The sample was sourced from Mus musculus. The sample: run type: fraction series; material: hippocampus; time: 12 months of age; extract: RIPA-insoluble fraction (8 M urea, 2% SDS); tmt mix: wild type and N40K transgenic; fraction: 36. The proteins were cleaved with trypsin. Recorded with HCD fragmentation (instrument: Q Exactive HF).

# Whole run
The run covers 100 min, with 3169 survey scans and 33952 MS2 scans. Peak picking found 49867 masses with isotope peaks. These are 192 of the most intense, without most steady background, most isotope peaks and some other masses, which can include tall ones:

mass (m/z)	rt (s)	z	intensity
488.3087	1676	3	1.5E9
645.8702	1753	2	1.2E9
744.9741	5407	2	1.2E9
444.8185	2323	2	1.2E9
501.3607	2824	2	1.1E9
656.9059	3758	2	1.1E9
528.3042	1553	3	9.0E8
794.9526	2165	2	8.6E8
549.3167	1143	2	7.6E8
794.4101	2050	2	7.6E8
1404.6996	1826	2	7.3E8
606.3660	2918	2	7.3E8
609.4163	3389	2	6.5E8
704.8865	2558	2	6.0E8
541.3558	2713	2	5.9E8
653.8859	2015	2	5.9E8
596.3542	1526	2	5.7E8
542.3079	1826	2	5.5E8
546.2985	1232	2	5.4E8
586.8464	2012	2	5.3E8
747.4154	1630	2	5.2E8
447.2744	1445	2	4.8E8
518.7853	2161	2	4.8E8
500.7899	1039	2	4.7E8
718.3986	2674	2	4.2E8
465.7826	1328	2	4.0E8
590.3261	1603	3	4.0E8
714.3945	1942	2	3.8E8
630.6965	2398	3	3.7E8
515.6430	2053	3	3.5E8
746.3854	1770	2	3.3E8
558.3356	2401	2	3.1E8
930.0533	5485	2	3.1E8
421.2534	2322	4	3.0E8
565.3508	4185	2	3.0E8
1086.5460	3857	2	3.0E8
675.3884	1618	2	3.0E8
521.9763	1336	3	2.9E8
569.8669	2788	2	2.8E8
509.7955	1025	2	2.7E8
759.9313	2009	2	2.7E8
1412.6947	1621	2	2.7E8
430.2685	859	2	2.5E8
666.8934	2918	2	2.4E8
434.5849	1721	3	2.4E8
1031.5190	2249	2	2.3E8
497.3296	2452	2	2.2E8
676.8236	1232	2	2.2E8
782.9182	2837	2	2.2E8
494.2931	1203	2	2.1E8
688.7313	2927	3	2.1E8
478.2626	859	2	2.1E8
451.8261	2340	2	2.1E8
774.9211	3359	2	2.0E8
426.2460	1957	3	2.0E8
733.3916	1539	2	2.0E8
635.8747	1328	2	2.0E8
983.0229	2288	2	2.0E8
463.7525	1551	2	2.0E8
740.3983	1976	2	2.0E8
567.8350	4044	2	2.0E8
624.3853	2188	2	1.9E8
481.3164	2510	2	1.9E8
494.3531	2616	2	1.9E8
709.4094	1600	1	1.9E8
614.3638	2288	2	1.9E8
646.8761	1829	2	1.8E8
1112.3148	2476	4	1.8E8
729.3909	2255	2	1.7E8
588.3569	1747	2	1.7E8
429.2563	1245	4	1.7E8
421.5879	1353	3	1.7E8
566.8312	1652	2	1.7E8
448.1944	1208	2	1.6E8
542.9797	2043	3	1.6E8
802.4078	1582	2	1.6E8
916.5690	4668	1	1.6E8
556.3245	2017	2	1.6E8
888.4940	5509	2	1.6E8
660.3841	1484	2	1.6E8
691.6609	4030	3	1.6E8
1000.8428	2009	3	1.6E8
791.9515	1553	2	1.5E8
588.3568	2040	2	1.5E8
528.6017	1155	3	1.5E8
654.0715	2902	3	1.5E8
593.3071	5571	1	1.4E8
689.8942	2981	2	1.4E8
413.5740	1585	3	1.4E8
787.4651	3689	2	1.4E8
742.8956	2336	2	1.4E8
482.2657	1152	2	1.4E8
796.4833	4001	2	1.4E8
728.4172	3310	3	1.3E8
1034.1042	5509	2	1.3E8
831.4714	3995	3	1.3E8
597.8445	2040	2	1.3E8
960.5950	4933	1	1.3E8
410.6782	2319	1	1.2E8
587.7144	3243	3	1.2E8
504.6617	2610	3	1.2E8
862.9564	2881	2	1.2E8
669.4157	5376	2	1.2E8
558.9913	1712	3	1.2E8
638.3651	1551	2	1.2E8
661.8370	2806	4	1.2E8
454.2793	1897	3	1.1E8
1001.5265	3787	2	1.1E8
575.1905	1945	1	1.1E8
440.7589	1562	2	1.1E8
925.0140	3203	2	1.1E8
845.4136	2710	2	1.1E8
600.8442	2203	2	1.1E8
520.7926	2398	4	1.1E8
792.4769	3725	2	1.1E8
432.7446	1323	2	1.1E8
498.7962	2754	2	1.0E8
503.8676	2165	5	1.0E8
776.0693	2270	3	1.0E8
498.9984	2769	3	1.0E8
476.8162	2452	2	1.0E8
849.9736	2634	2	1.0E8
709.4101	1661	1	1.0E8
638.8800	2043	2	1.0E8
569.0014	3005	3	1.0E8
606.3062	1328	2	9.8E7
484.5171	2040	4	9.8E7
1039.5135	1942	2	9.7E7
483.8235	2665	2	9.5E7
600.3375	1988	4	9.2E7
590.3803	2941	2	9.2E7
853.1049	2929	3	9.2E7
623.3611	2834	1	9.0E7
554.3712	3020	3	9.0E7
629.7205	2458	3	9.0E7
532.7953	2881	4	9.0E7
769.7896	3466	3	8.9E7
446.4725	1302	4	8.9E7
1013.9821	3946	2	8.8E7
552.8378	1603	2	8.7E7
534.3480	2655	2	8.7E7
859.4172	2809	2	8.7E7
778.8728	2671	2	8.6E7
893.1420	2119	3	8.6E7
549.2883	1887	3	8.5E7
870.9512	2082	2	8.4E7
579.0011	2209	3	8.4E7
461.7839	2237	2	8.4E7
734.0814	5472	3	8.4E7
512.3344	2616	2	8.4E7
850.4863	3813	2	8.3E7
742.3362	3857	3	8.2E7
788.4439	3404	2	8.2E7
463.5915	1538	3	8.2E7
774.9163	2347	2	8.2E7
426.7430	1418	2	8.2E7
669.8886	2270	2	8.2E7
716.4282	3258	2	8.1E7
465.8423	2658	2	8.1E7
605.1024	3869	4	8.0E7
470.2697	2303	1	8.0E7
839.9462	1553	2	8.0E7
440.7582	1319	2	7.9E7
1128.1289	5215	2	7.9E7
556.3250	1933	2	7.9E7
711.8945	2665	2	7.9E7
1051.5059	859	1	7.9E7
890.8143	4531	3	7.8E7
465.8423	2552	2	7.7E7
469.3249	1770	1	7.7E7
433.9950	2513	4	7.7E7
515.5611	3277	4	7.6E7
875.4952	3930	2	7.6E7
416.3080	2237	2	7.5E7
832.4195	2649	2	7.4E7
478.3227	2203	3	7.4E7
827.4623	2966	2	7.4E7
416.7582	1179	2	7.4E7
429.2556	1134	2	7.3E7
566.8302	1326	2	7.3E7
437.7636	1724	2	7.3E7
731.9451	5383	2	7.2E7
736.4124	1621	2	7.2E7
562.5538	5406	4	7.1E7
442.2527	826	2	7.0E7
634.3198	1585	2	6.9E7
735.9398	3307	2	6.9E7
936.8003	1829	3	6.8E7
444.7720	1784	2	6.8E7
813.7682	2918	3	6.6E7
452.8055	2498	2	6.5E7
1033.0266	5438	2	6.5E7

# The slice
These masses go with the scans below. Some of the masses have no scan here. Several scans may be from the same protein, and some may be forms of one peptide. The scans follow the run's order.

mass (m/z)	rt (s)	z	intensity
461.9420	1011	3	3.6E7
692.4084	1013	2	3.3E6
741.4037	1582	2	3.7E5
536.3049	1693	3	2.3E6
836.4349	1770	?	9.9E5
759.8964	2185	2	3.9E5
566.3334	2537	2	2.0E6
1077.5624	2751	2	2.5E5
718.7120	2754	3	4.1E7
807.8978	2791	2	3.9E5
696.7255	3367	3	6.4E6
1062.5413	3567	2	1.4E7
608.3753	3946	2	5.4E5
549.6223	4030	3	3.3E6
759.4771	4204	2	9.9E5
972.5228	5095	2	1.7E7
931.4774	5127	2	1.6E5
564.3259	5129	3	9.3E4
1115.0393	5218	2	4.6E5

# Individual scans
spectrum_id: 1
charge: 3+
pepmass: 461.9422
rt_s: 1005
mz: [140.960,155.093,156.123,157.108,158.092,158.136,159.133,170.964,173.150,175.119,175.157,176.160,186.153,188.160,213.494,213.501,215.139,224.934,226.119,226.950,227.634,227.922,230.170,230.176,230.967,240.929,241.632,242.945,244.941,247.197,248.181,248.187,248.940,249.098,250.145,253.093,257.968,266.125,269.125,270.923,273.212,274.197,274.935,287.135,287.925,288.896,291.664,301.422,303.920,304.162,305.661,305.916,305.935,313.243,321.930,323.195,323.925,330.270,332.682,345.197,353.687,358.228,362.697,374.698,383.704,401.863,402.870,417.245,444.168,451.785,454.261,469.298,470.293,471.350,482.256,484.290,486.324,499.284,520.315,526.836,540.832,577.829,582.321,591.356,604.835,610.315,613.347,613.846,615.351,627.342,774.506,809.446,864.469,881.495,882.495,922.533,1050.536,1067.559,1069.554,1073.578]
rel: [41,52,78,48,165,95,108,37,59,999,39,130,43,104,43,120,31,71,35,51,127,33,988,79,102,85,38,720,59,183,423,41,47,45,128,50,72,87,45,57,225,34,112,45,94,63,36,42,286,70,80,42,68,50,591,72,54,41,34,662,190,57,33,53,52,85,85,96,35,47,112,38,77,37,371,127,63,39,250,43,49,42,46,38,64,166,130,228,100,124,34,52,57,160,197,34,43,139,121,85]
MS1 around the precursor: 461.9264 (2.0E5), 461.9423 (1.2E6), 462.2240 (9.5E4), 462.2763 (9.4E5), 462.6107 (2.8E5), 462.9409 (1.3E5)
Peak identities:
y1: 175.119
y2: 304.162
y3: 417.245
y4: 774.506
y5++: 451.785
y6++: 520.315
b1: 345.197
b2: 482.256
b2++: 241.632
b3: 610.315
b3++: 305.661
b4++: 484.290
b5++: 540.832
y1-H2O: 157.108
y1-NH3: 158.092
y2-NH3: 287.135
a2: 454.261
a3: 582.321
intact tag: 230.170
Putative peptide: [+229.1629]-DHQK[+229.1629]LER
Estimated probability: 99%
Runners-up: n/a

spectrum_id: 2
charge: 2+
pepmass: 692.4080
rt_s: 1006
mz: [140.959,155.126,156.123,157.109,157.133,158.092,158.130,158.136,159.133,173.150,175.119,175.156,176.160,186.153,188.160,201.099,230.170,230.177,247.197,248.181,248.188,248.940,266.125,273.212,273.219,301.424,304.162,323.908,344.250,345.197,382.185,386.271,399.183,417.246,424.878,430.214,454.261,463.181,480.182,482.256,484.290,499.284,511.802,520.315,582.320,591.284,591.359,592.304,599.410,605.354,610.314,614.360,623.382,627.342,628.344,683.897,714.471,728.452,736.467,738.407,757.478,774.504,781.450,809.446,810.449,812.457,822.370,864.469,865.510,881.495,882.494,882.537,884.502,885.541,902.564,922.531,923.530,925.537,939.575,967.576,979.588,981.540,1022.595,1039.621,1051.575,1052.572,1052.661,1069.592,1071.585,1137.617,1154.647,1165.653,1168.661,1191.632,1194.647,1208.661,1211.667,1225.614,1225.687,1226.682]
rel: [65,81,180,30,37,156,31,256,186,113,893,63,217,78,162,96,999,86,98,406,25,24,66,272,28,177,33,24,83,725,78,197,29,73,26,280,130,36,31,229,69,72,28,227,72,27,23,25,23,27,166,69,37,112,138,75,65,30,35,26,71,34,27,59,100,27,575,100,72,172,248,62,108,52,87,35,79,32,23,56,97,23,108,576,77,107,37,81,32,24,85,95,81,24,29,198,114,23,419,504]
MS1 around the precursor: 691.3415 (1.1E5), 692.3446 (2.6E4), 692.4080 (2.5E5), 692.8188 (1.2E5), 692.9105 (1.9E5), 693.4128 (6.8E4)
Same neutral mass as scan 1, in a different charge state and at about the same time. The peaks in common include scan 1's b2, b3, b4++, y1, y2, y3, y4 and y6++.
Peak identities:
y1: 175.119
y2: 304.162
y3: 417.246
y4: 774.504
y5: 902.564
y6: 1039.621
y6++: 520.315
b1: 345.197
b2: 482.256
b3: 610.314
b4: 967.576
b4++: 484.290
b6++: 605.354
y1-H2O: 157.109
y1-NH3: 158.092
y4-NH3: 757.478
y5-NH3: 885.541
y6-NH3: 1022.595
y6-NH3++: 511.802
b3-H2O: 592.304
a2: 454.261
a3: 582.320
a4: 939.575
p-NH3++: 683.897
int. QK[+229.1629]L: 599.410
int. HQK[+229.1629]: 623.382
int. QK[+229.1629]LE: 728.452
int. HQK[+229.1629]L: 736.467
intact tag: 230.170
Putative peptide: [+229.1629]-DHQK[+229.1629]LER
Estimated probability: 99%
Runners-up: n/a

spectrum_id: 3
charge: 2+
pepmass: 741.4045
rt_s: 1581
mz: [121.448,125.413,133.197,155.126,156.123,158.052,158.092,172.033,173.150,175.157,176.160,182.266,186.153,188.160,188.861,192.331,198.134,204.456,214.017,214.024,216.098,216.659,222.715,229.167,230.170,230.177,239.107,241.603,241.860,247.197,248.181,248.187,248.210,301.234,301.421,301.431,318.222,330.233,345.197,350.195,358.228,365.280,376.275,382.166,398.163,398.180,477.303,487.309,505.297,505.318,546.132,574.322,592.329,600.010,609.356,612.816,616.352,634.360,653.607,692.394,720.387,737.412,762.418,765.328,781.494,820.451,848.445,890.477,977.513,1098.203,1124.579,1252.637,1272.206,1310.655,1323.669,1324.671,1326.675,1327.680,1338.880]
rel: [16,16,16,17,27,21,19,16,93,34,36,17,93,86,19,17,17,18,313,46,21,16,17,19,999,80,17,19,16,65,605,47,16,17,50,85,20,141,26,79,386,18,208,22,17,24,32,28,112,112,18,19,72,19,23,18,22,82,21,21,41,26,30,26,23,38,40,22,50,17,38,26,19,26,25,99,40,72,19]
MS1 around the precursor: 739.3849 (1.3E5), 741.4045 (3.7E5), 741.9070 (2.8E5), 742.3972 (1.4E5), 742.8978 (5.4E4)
Peak identities:
y1: 376.275
y2: 505.318
y3: 634.360
y4: 762.418
y5: 890.477
y6: 977.513
y7: 1124.579
b1: 358.228
b2: 505.297
b3: 592.329
b4: 720.387
b5: 848.445
y2-H2O: 487.309
y3-H2O: 616.352
b3-H2O: 574.322
a1: 330.233
a2: 477.303
a4: 692.394
a5: 820.451
intact tag: 230.170
Putative peptide: [+229.1629]-QFSQQEEK[+229.1629]
Estimated probability: 99%
Runners-up: n/a

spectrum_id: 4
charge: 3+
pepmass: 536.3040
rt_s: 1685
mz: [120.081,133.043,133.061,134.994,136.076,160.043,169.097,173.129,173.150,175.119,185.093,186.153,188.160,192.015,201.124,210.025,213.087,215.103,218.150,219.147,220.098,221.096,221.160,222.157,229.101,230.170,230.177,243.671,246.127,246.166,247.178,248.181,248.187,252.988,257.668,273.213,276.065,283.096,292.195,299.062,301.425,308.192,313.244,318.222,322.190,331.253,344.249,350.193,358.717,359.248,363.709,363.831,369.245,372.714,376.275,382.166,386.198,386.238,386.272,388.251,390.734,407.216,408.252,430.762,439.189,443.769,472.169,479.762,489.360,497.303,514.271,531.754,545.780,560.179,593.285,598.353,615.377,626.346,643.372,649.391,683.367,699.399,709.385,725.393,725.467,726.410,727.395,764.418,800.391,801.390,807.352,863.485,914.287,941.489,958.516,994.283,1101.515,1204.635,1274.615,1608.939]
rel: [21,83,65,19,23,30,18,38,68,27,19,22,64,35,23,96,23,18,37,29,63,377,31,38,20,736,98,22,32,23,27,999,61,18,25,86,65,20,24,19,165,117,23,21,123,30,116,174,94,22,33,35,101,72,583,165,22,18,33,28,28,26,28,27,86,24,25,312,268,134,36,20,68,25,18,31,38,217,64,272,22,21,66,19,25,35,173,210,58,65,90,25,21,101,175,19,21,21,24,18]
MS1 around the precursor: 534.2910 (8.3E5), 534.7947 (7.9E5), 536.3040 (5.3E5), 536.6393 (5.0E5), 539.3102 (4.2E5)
Peak identities:
y1: 376.275
y2: 489.360
y3: 649.391
y4: 764.418
y5: 863.485
b1: 386.272
b2++: 257.668
b3: 643.372
b3++: 322.190
b4++: 372.714
b6: 958.516
b6++: 479.762
y1-NH3: 359.248
b2-NH3: 497.303
b3-NH3: 626.346
b4-H2O: 726.410
b4-NH3: 727.395
b4-H2O++: 363.709
b6-NH3: 941.489
b7-NH3: 1101.515
a3: 615.377
C(cam) immonium: 133.043
intact tag: 230.170
Putative peptide: [+229.1629]-RQETVDC[+57.0215]LK[+229.1629]
Estimated probability: 99%
Runners-up: n/a

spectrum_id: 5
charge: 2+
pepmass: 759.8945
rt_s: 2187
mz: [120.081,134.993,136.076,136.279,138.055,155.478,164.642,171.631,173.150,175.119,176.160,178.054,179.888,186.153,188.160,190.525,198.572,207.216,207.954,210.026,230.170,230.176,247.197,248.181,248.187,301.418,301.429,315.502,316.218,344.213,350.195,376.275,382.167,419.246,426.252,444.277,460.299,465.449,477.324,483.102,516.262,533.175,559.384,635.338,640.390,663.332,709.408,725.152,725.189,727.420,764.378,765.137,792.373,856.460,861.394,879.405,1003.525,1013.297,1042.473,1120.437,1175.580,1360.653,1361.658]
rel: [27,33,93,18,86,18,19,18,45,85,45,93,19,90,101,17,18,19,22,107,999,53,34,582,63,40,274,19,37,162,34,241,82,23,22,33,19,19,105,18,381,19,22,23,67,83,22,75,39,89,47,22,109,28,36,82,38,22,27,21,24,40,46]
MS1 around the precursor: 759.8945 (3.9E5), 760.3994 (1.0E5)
Peak identities:
y1: 376.275
y2: 477.324
y3: 640.390
y4: 727.420
y5: 856.460
y6: 1003.525
y8: 1175.580
b1: 344.213
b3: 516.262
b4: 663.332
b5: 792.373
b6: 879.405
b7: 1042.473
y2-NH3: 460.299
y4-H2O: 709.408
b6-H2O: 861.394
a1: 316.218
a4: 635.338
a5: 764.378
F immonium: 120.081
Y immonium: 136.076
intact tag: 230.170
Putative peptide: [+229.1629]-NGDFESYTK[+229.1629]
Estimated probability: 99%
Runners-up: n/a

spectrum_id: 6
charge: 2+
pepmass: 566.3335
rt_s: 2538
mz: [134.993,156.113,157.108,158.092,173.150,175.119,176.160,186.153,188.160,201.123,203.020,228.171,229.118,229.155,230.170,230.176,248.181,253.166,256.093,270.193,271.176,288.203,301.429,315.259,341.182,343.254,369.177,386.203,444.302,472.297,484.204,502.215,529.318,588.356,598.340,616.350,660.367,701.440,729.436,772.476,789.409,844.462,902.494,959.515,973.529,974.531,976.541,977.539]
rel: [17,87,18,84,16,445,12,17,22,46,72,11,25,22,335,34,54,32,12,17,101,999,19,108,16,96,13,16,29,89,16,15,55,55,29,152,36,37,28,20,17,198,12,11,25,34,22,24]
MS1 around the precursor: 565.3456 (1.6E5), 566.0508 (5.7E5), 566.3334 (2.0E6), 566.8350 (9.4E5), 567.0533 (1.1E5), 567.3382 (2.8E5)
Peak identities:
y1: 175.119
y2: 288.203
y6: 660.367
y7: 789.409
b1: 343.254
b2: 472.297
b3: 529.318
b4: 616.350
b5: 729.436
b6: 844.462
y1-H2O: 157.108
y1-NH3: 158.092
y2-H2O: 270.193
y2-NH3: 271.176
y3-NH3: 386.203
b4-H2O: 598.340
a1: 315.259
a2: 444.302
a4: 588.356
a5: 701.440
int. SI: 201.123
int. ID: 229.118
intact tag: 230.170
Putative peptide: [+229.1629]-IEGSIDIR
Estimated probability: 99%
Runners-up: n/a

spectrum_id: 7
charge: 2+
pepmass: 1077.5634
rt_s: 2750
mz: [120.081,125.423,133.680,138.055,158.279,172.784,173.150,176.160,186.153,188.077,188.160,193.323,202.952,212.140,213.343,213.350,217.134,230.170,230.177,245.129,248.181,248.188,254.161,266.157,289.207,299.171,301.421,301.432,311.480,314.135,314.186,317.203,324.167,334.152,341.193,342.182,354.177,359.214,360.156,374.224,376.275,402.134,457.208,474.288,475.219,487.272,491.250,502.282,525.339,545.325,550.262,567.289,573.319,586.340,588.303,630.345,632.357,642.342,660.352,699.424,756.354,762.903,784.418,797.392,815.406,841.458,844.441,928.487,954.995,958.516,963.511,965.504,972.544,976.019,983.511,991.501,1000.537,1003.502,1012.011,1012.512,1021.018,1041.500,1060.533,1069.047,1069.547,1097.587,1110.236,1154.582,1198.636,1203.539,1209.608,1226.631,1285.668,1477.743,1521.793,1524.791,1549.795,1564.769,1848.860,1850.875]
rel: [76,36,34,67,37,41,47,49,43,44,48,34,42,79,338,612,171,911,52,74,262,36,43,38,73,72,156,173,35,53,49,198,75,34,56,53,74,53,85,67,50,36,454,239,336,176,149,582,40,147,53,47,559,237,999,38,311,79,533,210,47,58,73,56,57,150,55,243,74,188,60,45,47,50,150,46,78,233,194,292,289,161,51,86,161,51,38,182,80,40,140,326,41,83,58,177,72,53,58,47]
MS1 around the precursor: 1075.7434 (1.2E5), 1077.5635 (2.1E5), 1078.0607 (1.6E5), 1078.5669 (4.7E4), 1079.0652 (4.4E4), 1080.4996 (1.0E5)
Peak identities:
y4: 491.250
y5: 588.303
y7: 841.458
y8: 928.487
y10: 1154.582
b1: 317.203
b2: 374.224
b3: 502.282
b4: 573.319
b5: 660.352
b7: 844.441
b8: 1000.537
b9: 1097.587
b10: 1226.631
b17++: 1012.011
y13-NH3: 1477.743
y14-NH3: 1564.769
b5-H2O: 642.342
b8-NH3: 983.511
b10-NH3: 1209.608
b13-NH3: 1549.795
b17-NH3++: 1003.502
a1: 289.207
a3: 474.288
a4: 545.325
a5: 632.357
a8: 972.544
a10: 1198.636
p-NH3++: 1069.047
int. PES: 314.135
int. PSR: 341.193
int. PPF: 342.182
int. PFD: 360.156
int. PPFD: 457.208
int. PSRPE: 567.289
F immonium: 120.081
intact tag: 230.170
b17++ 13C: 1012.512
p-NH3++ 13C: 1069.547
Putative peptide: [+229.1629]-SGQASPSRPESPRPPFDL
Estimated probability: 99%
Runners-up: n/a

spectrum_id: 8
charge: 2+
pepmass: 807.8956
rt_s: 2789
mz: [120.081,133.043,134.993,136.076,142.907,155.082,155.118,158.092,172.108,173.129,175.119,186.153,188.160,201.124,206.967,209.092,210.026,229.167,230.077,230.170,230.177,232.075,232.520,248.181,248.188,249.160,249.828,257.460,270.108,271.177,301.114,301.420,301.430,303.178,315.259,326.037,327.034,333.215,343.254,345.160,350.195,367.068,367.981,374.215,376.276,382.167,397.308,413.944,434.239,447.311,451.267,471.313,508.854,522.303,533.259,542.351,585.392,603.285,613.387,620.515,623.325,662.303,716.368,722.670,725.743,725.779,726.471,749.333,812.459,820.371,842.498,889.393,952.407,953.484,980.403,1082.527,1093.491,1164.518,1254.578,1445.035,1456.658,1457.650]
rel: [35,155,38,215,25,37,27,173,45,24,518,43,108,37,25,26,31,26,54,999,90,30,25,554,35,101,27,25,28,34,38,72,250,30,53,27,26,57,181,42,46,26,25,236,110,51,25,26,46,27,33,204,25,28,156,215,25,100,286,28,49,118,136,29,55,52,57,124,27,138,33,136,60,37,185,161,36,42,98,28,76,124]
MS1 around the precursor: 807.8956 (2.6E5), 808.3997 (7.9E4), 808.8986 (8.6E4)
Peak identities:
y1: 175.119
y3: 451.267
y4: 522.303
y8: 953.484
y9: 1082.527
y11: 1254.578
b3: 533.259
b4: 662.303
b5: 749.333
b6: 820.371
b7: 980.403
b8: 1093.491
b9: 1164.518
y1-NH3: 158.092
y2-NH3: 271.177
y3-NH3: 434.239
a1: 333.215
a7: 952.407
int. AC[+57.0215]I: 345.160
C(cam) immonium: 133.043
Y immonium: 136.076
intact tag: 230.170
Putative peptide: [+229.1629]-MGDESAC[+57.0215]IAYIR
Estimated probability: 99%
Runners-up: n/a

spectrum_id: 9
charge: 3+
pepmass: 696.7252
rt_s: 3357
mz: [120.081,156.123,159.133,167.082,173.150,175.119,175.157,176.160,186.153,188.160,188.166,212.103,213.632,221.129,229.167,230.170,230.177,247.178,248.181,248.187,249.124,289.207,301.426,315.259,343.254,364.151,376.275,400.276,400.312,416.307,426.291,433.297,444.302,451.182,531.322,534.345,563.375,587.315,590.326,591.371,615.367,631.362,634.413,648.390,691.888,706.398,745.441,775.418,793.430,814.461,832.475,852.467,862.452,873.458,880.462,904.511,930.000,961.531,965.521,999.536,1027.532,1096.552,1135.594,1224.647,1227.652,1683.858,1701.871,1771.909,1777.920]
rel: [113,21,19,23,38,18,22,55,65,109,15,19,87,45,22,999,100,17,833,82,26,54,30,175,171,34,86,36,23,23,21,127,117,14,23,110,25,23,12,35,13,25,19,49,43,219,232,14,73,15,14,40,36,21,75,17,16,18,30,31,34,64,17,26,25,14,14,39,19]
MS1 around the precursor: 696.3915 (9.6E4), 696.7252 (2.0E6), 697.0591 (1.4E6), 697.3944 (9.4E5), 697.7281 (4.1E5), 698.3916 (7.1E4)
Peak identities:
y1: 376.275
y3: 534.345
y4: 591.371
y9++: 691.888
y12++: 873.458
b1: 343.254
b4: 706.398
a1: 315.259
a2: 444.302
int. ESF: 364.151
F immonium: 120.081
intact tag: 230.170
Putative peptide: [+229.1629]-LESFM[+15.9949]ETGK[+229.1629]GASK[+229.1629]
Estimated probability: 85%
Runners-up: n/a

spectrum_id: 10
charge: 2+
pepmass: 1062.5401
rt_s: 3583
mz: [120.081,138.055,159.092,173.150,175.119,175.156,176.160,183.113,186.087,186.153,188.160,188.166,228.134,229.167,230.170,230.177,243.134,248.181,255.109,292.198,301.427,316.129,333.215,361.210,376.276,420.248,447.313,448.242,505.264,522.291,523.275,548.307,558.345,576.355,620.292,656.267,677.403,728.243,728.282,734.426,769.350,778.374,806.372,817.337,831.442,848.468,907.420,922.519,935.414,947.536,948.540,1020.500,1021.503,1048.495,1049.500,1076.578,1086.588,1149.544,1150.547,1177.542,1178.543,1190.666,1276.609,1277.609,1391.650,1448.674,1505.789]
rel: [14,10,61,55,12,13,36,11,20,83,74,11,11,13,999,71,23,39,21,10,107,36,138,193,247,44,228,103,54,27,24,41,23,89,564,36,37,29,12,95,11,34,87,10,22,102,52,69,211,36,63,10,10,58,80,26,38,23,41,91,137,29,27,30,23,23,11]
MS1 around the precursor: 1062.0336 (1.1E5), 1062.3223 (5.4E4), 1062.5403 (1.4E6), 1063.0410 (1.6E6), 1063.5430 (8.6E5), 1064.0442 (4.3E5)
Peak identities:
y1: 376.276
y2: 447.313
y3: 576.355
y4: 677.403
y5: 734.426
y6: 848.468
y7: 947.536
y8: 1076.578
b1: 361.210
b2: 448.242
b3: 505.264
b4: 620.292
b5: 806.372
b6: 935.414
b7: 1048.495
b8: 1177.542
b9: 1276.609
y3-H2O: 558.345
y6-NH3: 831.442
a1: 333.215
a2: 420.248
a5: 778.374
a6: 907.420
a7: 1020.500
a8: 1149.544
int. EL: 243.134
int. WE: 316.129
W immonium: 159.092
intact tag: 230.170
a7 13C: 1021.503
b9 13C: 1277.609
Putative peptide: [+229.1629]-MSGDWELEVNGTEAK[+229.1629]
Estimated probability: 99%
Runners-up: n/a

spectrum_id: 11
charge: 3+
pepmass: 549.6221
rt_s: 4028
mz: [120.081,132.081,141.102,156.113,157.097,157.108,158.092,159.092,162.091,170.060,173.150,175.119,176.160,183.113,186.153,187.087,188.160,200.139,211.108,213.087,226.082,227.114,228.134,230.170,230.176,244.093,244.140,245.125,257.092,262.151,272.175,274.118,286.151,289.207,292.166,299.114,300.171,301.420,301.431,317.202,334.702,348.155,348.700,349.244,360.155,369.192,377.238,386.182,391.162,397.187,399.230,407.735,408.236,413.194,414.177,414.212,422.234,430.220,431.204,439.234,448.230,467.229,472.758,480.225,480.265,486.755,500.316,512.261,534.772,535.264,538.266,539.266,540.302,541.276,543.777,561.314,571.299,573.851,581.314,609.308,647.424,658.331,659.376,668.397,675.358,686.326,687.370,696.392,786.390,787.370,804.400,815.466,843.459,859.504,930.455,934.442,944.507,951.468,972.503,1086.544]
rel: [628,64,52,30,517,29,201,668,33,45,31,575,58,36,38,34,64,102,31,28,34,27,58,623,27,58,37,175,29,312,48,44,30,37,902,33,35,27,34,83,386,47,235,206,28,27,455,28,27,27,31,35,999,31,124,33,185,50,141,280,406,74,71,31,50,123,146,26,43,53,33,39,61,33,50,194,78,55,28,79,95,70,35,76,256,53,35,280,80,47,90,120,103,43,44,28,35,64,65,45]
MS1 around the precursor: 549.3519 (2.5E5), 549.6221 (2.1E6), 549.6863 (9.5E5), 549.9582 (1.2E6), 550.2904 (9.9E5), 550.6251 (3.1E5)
Peak identities:
y1: 175.119
y2: 262.151
y3: 448.230
y4: 561.314
y5: 675.358
y6: 804.400
y7: 951.468
b3: 696.392
b3++: 348.700
b4: 843.459
b4++: 422.234
b5: 972.503
b5++: 486.755
b6: 1086.544
b6++: 543.777
y1-H2O: 157.108
y1-NH3: 158.092
y2-H2O: 244.140
y2-NH3: 245.125
y3-H2O: 430.220
y3-NH3: 431.204
y5-NH3: 658.331
y6-H2O: 786.390
y6-NH3: 787.370
y7-NH3: 934.442
y7-H2O++: 467.229
b6-H2O++: 534.772
b6-NH3++: 535.264
a3: 668.397
a4: 815.466
a5: 944.507
int. NL-CO: 200.139
int. EN-H2O: 226.082
int. NL: 228.134
int. EN: 244.093
int. WS: 274.118
int. NLW: 414.212
F immonium: 120.081
W immonium: 159.092
intact tag: 230.170
Putative peptide: [+229.1629]-RFYFENLWSR
Estimated probability: 90%
Runners-up: n/a

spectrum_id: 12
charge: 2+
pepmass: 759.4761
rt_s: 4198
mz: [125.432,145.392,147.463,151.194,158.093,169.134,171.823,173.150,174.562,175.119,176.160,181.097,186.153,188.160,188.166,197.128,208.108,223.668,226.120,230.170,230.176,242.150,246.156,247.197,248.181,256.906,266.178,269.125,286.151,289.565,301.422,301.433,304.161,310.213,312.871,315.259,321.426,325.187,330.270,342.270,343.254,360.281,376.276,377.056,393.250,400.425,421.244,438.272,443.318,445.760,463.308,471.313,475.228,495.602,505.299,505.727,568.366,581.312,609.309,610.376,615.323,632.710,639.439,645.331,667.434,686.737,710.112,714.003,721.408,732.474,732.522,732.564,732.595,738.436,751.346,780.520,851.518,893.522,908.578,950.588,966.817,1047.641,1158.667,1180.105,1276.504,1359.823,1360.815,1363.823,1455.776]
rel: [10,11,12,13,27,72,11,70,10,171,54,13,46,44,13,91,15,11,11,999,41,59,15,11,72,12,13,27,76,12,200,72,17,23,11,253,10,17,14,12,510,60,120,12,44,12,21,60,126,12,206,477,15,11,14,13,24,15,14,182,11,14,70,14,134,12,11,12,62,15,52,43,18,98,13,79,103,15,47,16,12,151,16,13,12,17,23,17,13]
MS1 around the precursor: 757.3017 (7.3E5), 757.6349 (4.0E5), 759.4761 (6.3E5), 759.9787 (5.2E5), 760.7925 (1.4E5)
Peak identities:
y1: 376.276
y2: 463.308
y3: 610.376
y4: 738.436
y5: 851.518
y6: 950.588
y7: 1047.641
b1: 343.254
b2: 471.313
b3: 568.366
b4: 667.434
b5: 780.520
b6: 908.578
y4-NH3: 721.408
y8-NH3: 1158.667
a1: 315.259
a2: 443.318
a4: 639.439
int. PV-CO: 169.134
int. PV: 197.128
int. QP: 226.120
int. LQ: 242.150
int. PVL: 310.213
int. QPV: 325.187
int. QPVL: 438.272
intact tag: 230.170
Putative peptide: [+229.1629]-LQPVLQFSK[+229.1629]
Estimated probability: 99%
Runners-up: n/a

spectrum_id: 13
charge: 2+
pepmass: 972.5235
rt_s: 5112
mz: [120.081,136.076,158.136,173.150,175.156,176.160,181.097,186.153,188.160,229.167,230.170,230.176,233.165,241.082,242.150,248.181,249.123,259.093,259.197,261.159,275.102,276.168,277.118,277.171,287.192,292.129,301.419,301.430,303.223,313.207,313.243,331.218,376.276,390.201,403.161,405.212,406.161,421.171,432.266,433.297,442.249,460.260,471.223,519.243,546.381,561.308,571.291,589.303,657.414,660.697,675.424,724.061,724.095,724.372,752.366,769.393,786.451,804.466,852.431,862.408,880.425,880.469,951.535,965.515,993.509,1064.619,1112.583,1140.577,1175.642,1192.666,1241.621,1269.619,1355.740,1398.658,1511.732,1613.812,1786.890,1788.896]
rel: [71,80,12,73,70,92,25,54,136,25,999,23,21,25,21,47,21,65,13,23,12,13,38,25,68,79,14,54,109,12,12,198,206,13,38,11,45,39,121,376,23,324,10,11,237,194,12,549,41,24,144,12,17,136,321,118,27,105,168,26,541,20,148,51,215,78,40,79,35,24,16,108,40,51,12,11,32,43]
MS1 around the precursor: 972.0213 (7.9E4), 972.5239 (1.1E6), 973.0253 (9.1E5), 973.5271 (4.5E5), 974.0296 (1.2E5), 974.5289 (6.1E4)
Peak identities:
y1: 376.276
y2: 433.297
y3: 546.381
y4: 675.424
y5: 804.466
y6: 951.535
y7: 1064.619
y9: 1355.740
b1: 331.218
b2: 460.260
b3: 589.303
b4: 752.366
b5: 880.425
b6: 993.509
b7: 1140.577
b8: 1269.619
b9: 1398.658
y4-H2O: 657.414
y5-H2O: 786.451
y8-NH3: 1175.642
b2-H2O: 442.249
b3-H2O: 571.291
b5-H2O: 862.408
a1: 303.223
a2: 432.266
a3: 561.308
a4: 724.372
a5: 852.431
a6: 965.515
a7: 1112.583
a8: 1241.621
int. LF-CO: 233.165
int. EE-H2O: 241.082
int. QL: 242.150
int. FE-CO: 249.123
int. EE: 259.093
int. LF: 261.159
int. FE: 277.118
int. YQ: 292.129
int. LFE: 390.201
int. EYQ-H2O: 403.161
int. YQL: 405.212
int. FEE: 406.161
int. EYQ: 421.171
int. LFEE: 519.243
F immonium: 120.081
Y immonium: 136.076
intact tag: 230.170
Putative peptide: [+229.1629]-TEEYQLFEELGK[+229.1629]
Estimated probability: 99%
Runners-up: n/a

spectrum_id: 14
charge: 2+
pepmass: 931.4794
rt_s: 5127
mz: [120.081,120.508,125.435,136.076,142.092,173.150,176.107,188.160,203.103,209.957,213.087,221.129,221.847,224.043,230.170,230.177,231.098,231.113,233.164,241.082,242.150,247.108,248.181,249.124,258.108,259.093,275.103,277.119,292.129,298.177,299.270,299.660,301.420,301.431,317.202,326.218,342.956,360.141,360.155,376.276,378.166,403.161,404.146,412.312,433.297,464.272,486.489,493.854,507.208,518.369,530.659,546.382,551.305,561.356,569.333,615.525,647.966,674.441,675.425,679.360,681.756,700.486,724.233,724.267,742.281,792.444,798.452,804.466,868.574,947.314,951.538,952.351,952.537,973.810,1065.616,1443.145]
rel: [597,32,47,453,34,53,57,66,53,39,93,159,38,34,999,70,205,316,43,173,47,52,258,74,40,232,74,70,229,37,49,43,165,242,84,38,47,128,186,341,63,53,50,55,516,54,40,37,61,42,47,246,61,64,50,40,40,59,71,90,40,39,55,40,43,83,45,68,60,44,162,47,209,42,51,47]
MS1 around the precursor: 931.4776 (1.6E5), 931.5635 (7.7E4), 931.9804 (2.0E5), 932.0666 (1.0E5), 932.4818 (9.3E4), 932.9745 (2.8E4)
Relative to scan 13, this peptide measures about 82.09 Da lighter. The peaks in common include that scan's y1, y2, y3, y4, y5 and y6. Moved by the same mass: that scan's b1 to 249.124 (b2 here), b2 to 378.166 (b3 here), b3 to 507.208 (b4 here).
Peak identities:
y1: 376.276
y2: 433.297
y3: 546.382
y4: 675.425
y5: 804.466
y6: 951.538
b2: 249.124
b3: 378.166
b4: 507.208
b2-H2O: 231.113
b3-H2O: 360.155
a2: 221.129
int. TEE: 360.141
F immonium: 120.081
Y immonium: 136.076
intact tag: 230.170
Putative peptide: FTEEYQLFEELGK[+229.1629]
Estimated probability: 99%
Runners-up: n/a

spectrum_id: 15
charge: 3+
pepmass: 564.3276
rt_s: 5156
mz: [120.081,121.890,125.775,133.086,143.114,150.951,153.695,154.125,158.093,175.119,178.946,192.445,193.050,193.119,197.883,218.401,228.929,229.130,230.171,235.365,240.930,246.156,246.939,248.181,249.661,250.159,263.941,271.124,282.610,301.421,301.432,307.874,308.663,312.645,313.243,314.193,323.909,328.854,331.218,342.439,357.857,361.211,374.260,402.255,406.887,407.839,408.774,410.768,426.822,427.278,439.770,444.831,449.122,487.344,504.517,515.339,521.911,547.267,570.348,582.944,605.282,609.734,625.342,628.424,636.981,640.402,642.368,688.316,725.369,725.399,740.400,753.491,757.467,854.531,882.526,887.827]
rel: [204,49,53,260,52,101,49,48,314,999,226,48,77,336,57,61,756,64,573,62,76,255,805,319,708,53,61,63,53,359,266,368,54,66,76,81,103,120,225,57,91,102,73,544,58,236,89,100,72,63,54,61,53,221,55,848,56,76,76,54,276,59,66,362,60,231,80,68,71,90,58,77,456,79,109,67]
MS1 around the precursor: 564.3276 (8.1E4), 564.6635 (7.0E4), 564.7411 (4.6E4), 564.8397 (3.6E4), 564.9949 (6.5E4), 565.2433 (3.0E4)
Peak identities: none
Putative peptide: no peptide assigned

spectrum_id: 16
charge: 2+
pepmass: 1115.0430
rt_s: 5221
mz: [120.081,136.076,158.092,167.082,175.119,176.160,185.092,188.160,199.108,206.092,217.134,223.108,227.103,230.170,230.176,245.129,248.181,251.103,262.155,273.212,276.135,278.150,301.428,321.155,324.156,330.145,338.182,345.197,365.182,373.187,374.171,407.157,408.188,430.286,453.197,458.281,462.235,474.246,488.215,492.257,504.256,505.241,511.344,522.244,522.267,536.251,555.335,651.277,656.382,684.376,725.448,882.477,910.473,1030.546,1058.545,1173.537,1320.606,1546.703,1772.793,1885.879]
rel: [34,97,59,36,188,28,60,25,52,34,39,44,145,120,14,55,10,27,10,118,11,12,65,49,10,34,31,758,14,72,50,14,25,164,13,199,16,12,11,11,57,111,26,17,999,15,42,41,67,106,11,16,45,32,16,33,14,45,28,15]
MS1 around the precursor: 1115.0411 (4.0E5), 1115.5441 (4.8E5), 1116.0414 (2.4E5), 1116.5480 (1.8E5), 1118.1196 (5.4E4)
Peak identities:
y1: 175.119
y2: 338.182
y4: 522.267
b1: 345.197
b2: 458.281
b3: 555.335
b4: 684.376
b6: 910.473
y1-NH3: 158.092
y2-NH3: 321.155
y3-NH3: 408.188
y4-H2O: 504.256
y4-NH3: 505.241
a2: 430.286
a4: 656.382
a6: 882.477
int. PS-H2O: 167.082
int. PS: 185.092
int. PE-CO: 199.108
int. FP-CO: 217.134
int. SY-CO: 223.108
int. PE: 227.103
int. FP: 245.129
int. SY: 251.103
int. FQ: 276.135
int. PEP: 324.156
int. PFQ: 373.187
int. PEF: 374.171
int. QYD: 407.157
int. PEPE: 453.197
int. PFQY: 536.251
int. PFQYD: 651.277
F immonium: 120.081
Y immonium: 136.076
intact tag: 230.170
Putative peptide: [+229.1629]-DLPEPEFPFQYDPSYR
Estimated probability: 99%
Runners-up: n/a

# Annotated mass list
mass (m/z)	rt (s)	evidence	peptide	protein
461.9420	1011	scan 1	[+229.1629]-DHQK[+229.1629]LER	Camk2a (or a close relative)
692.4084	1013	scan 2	[+229.1629]-DHQK[+229.1629]LER	Camk2a (or a close relative)
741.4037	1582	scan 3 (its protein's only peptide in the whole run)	[+229.1629]-QFSQQEEK[+229.1629]	Stk10 (rests on one peptide)
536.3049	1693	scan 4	[+229.1629]-RQETVDC[+57.0215]LK[+229.1629]	Camk2a (or a close relative)
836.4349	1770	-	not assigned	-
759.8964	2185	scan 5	[+229.1629]-NGDFESYTK[+229.1629]	Camk2a
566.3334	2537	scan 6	[+229.1629]-IEGSIDIR	Plcg1
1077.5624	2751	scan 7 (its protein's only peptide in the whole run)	[+229.1629]-SGQASPSRPESPRPPFDL	Dnm1 (or a close relative) (rests on one peptide)
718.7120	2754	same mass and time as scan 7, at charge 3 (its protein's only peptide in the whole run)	[+229.1629]-SGQASPSRPESPRPPFDL	Dnm1 (or a close relative) (rests on one peptide)
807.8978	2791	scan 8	[+229.1629]-MGDESAC[+57.0215]IAYIR	Camk2a
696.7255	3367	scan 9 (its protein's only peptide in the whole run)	[+229.1629]-LESFM[+15.9949]ETGK[+229.1629]GASK[+229.1629]	Prkra (rests on one peptide)
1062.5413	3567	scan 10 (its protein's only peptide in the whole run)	[+229.1629]-MSGDWELEVNGTEAK[+229.1629]	C1qbp (rests on one peptide)
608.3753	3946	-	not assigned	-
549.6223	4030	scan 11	[+229.1629]-RFYFENLWSR	Camk2a
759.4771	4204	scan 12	[+229.1629]-LQPVLQFSK[+229.1629]	Spast
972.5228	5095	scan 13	[+229.1629]-TEEYQLFEELGK[+229.1629]	Camk2a
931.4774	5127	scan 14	FTEEYQLFEELGK[+229.1629]	Camk2a
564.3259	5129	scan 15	not assigned	-
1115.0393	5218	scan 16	[+229.1629]-DLPEPEFPFQYDPSYR	Gprasp2

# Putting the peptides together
- Scans 1, 2, 4, 5, 8, 11, 13 and 14: 7 peptides of Calcium/calmodulin-dependent protein kinase type II subunit alpha (Camk2a, P11798). These scans cover residues 9-21, 53-59, 283-291, 363-371, 396-405 and 422-433 of its 478 residues. 2 of the peptides could also come from a close relative.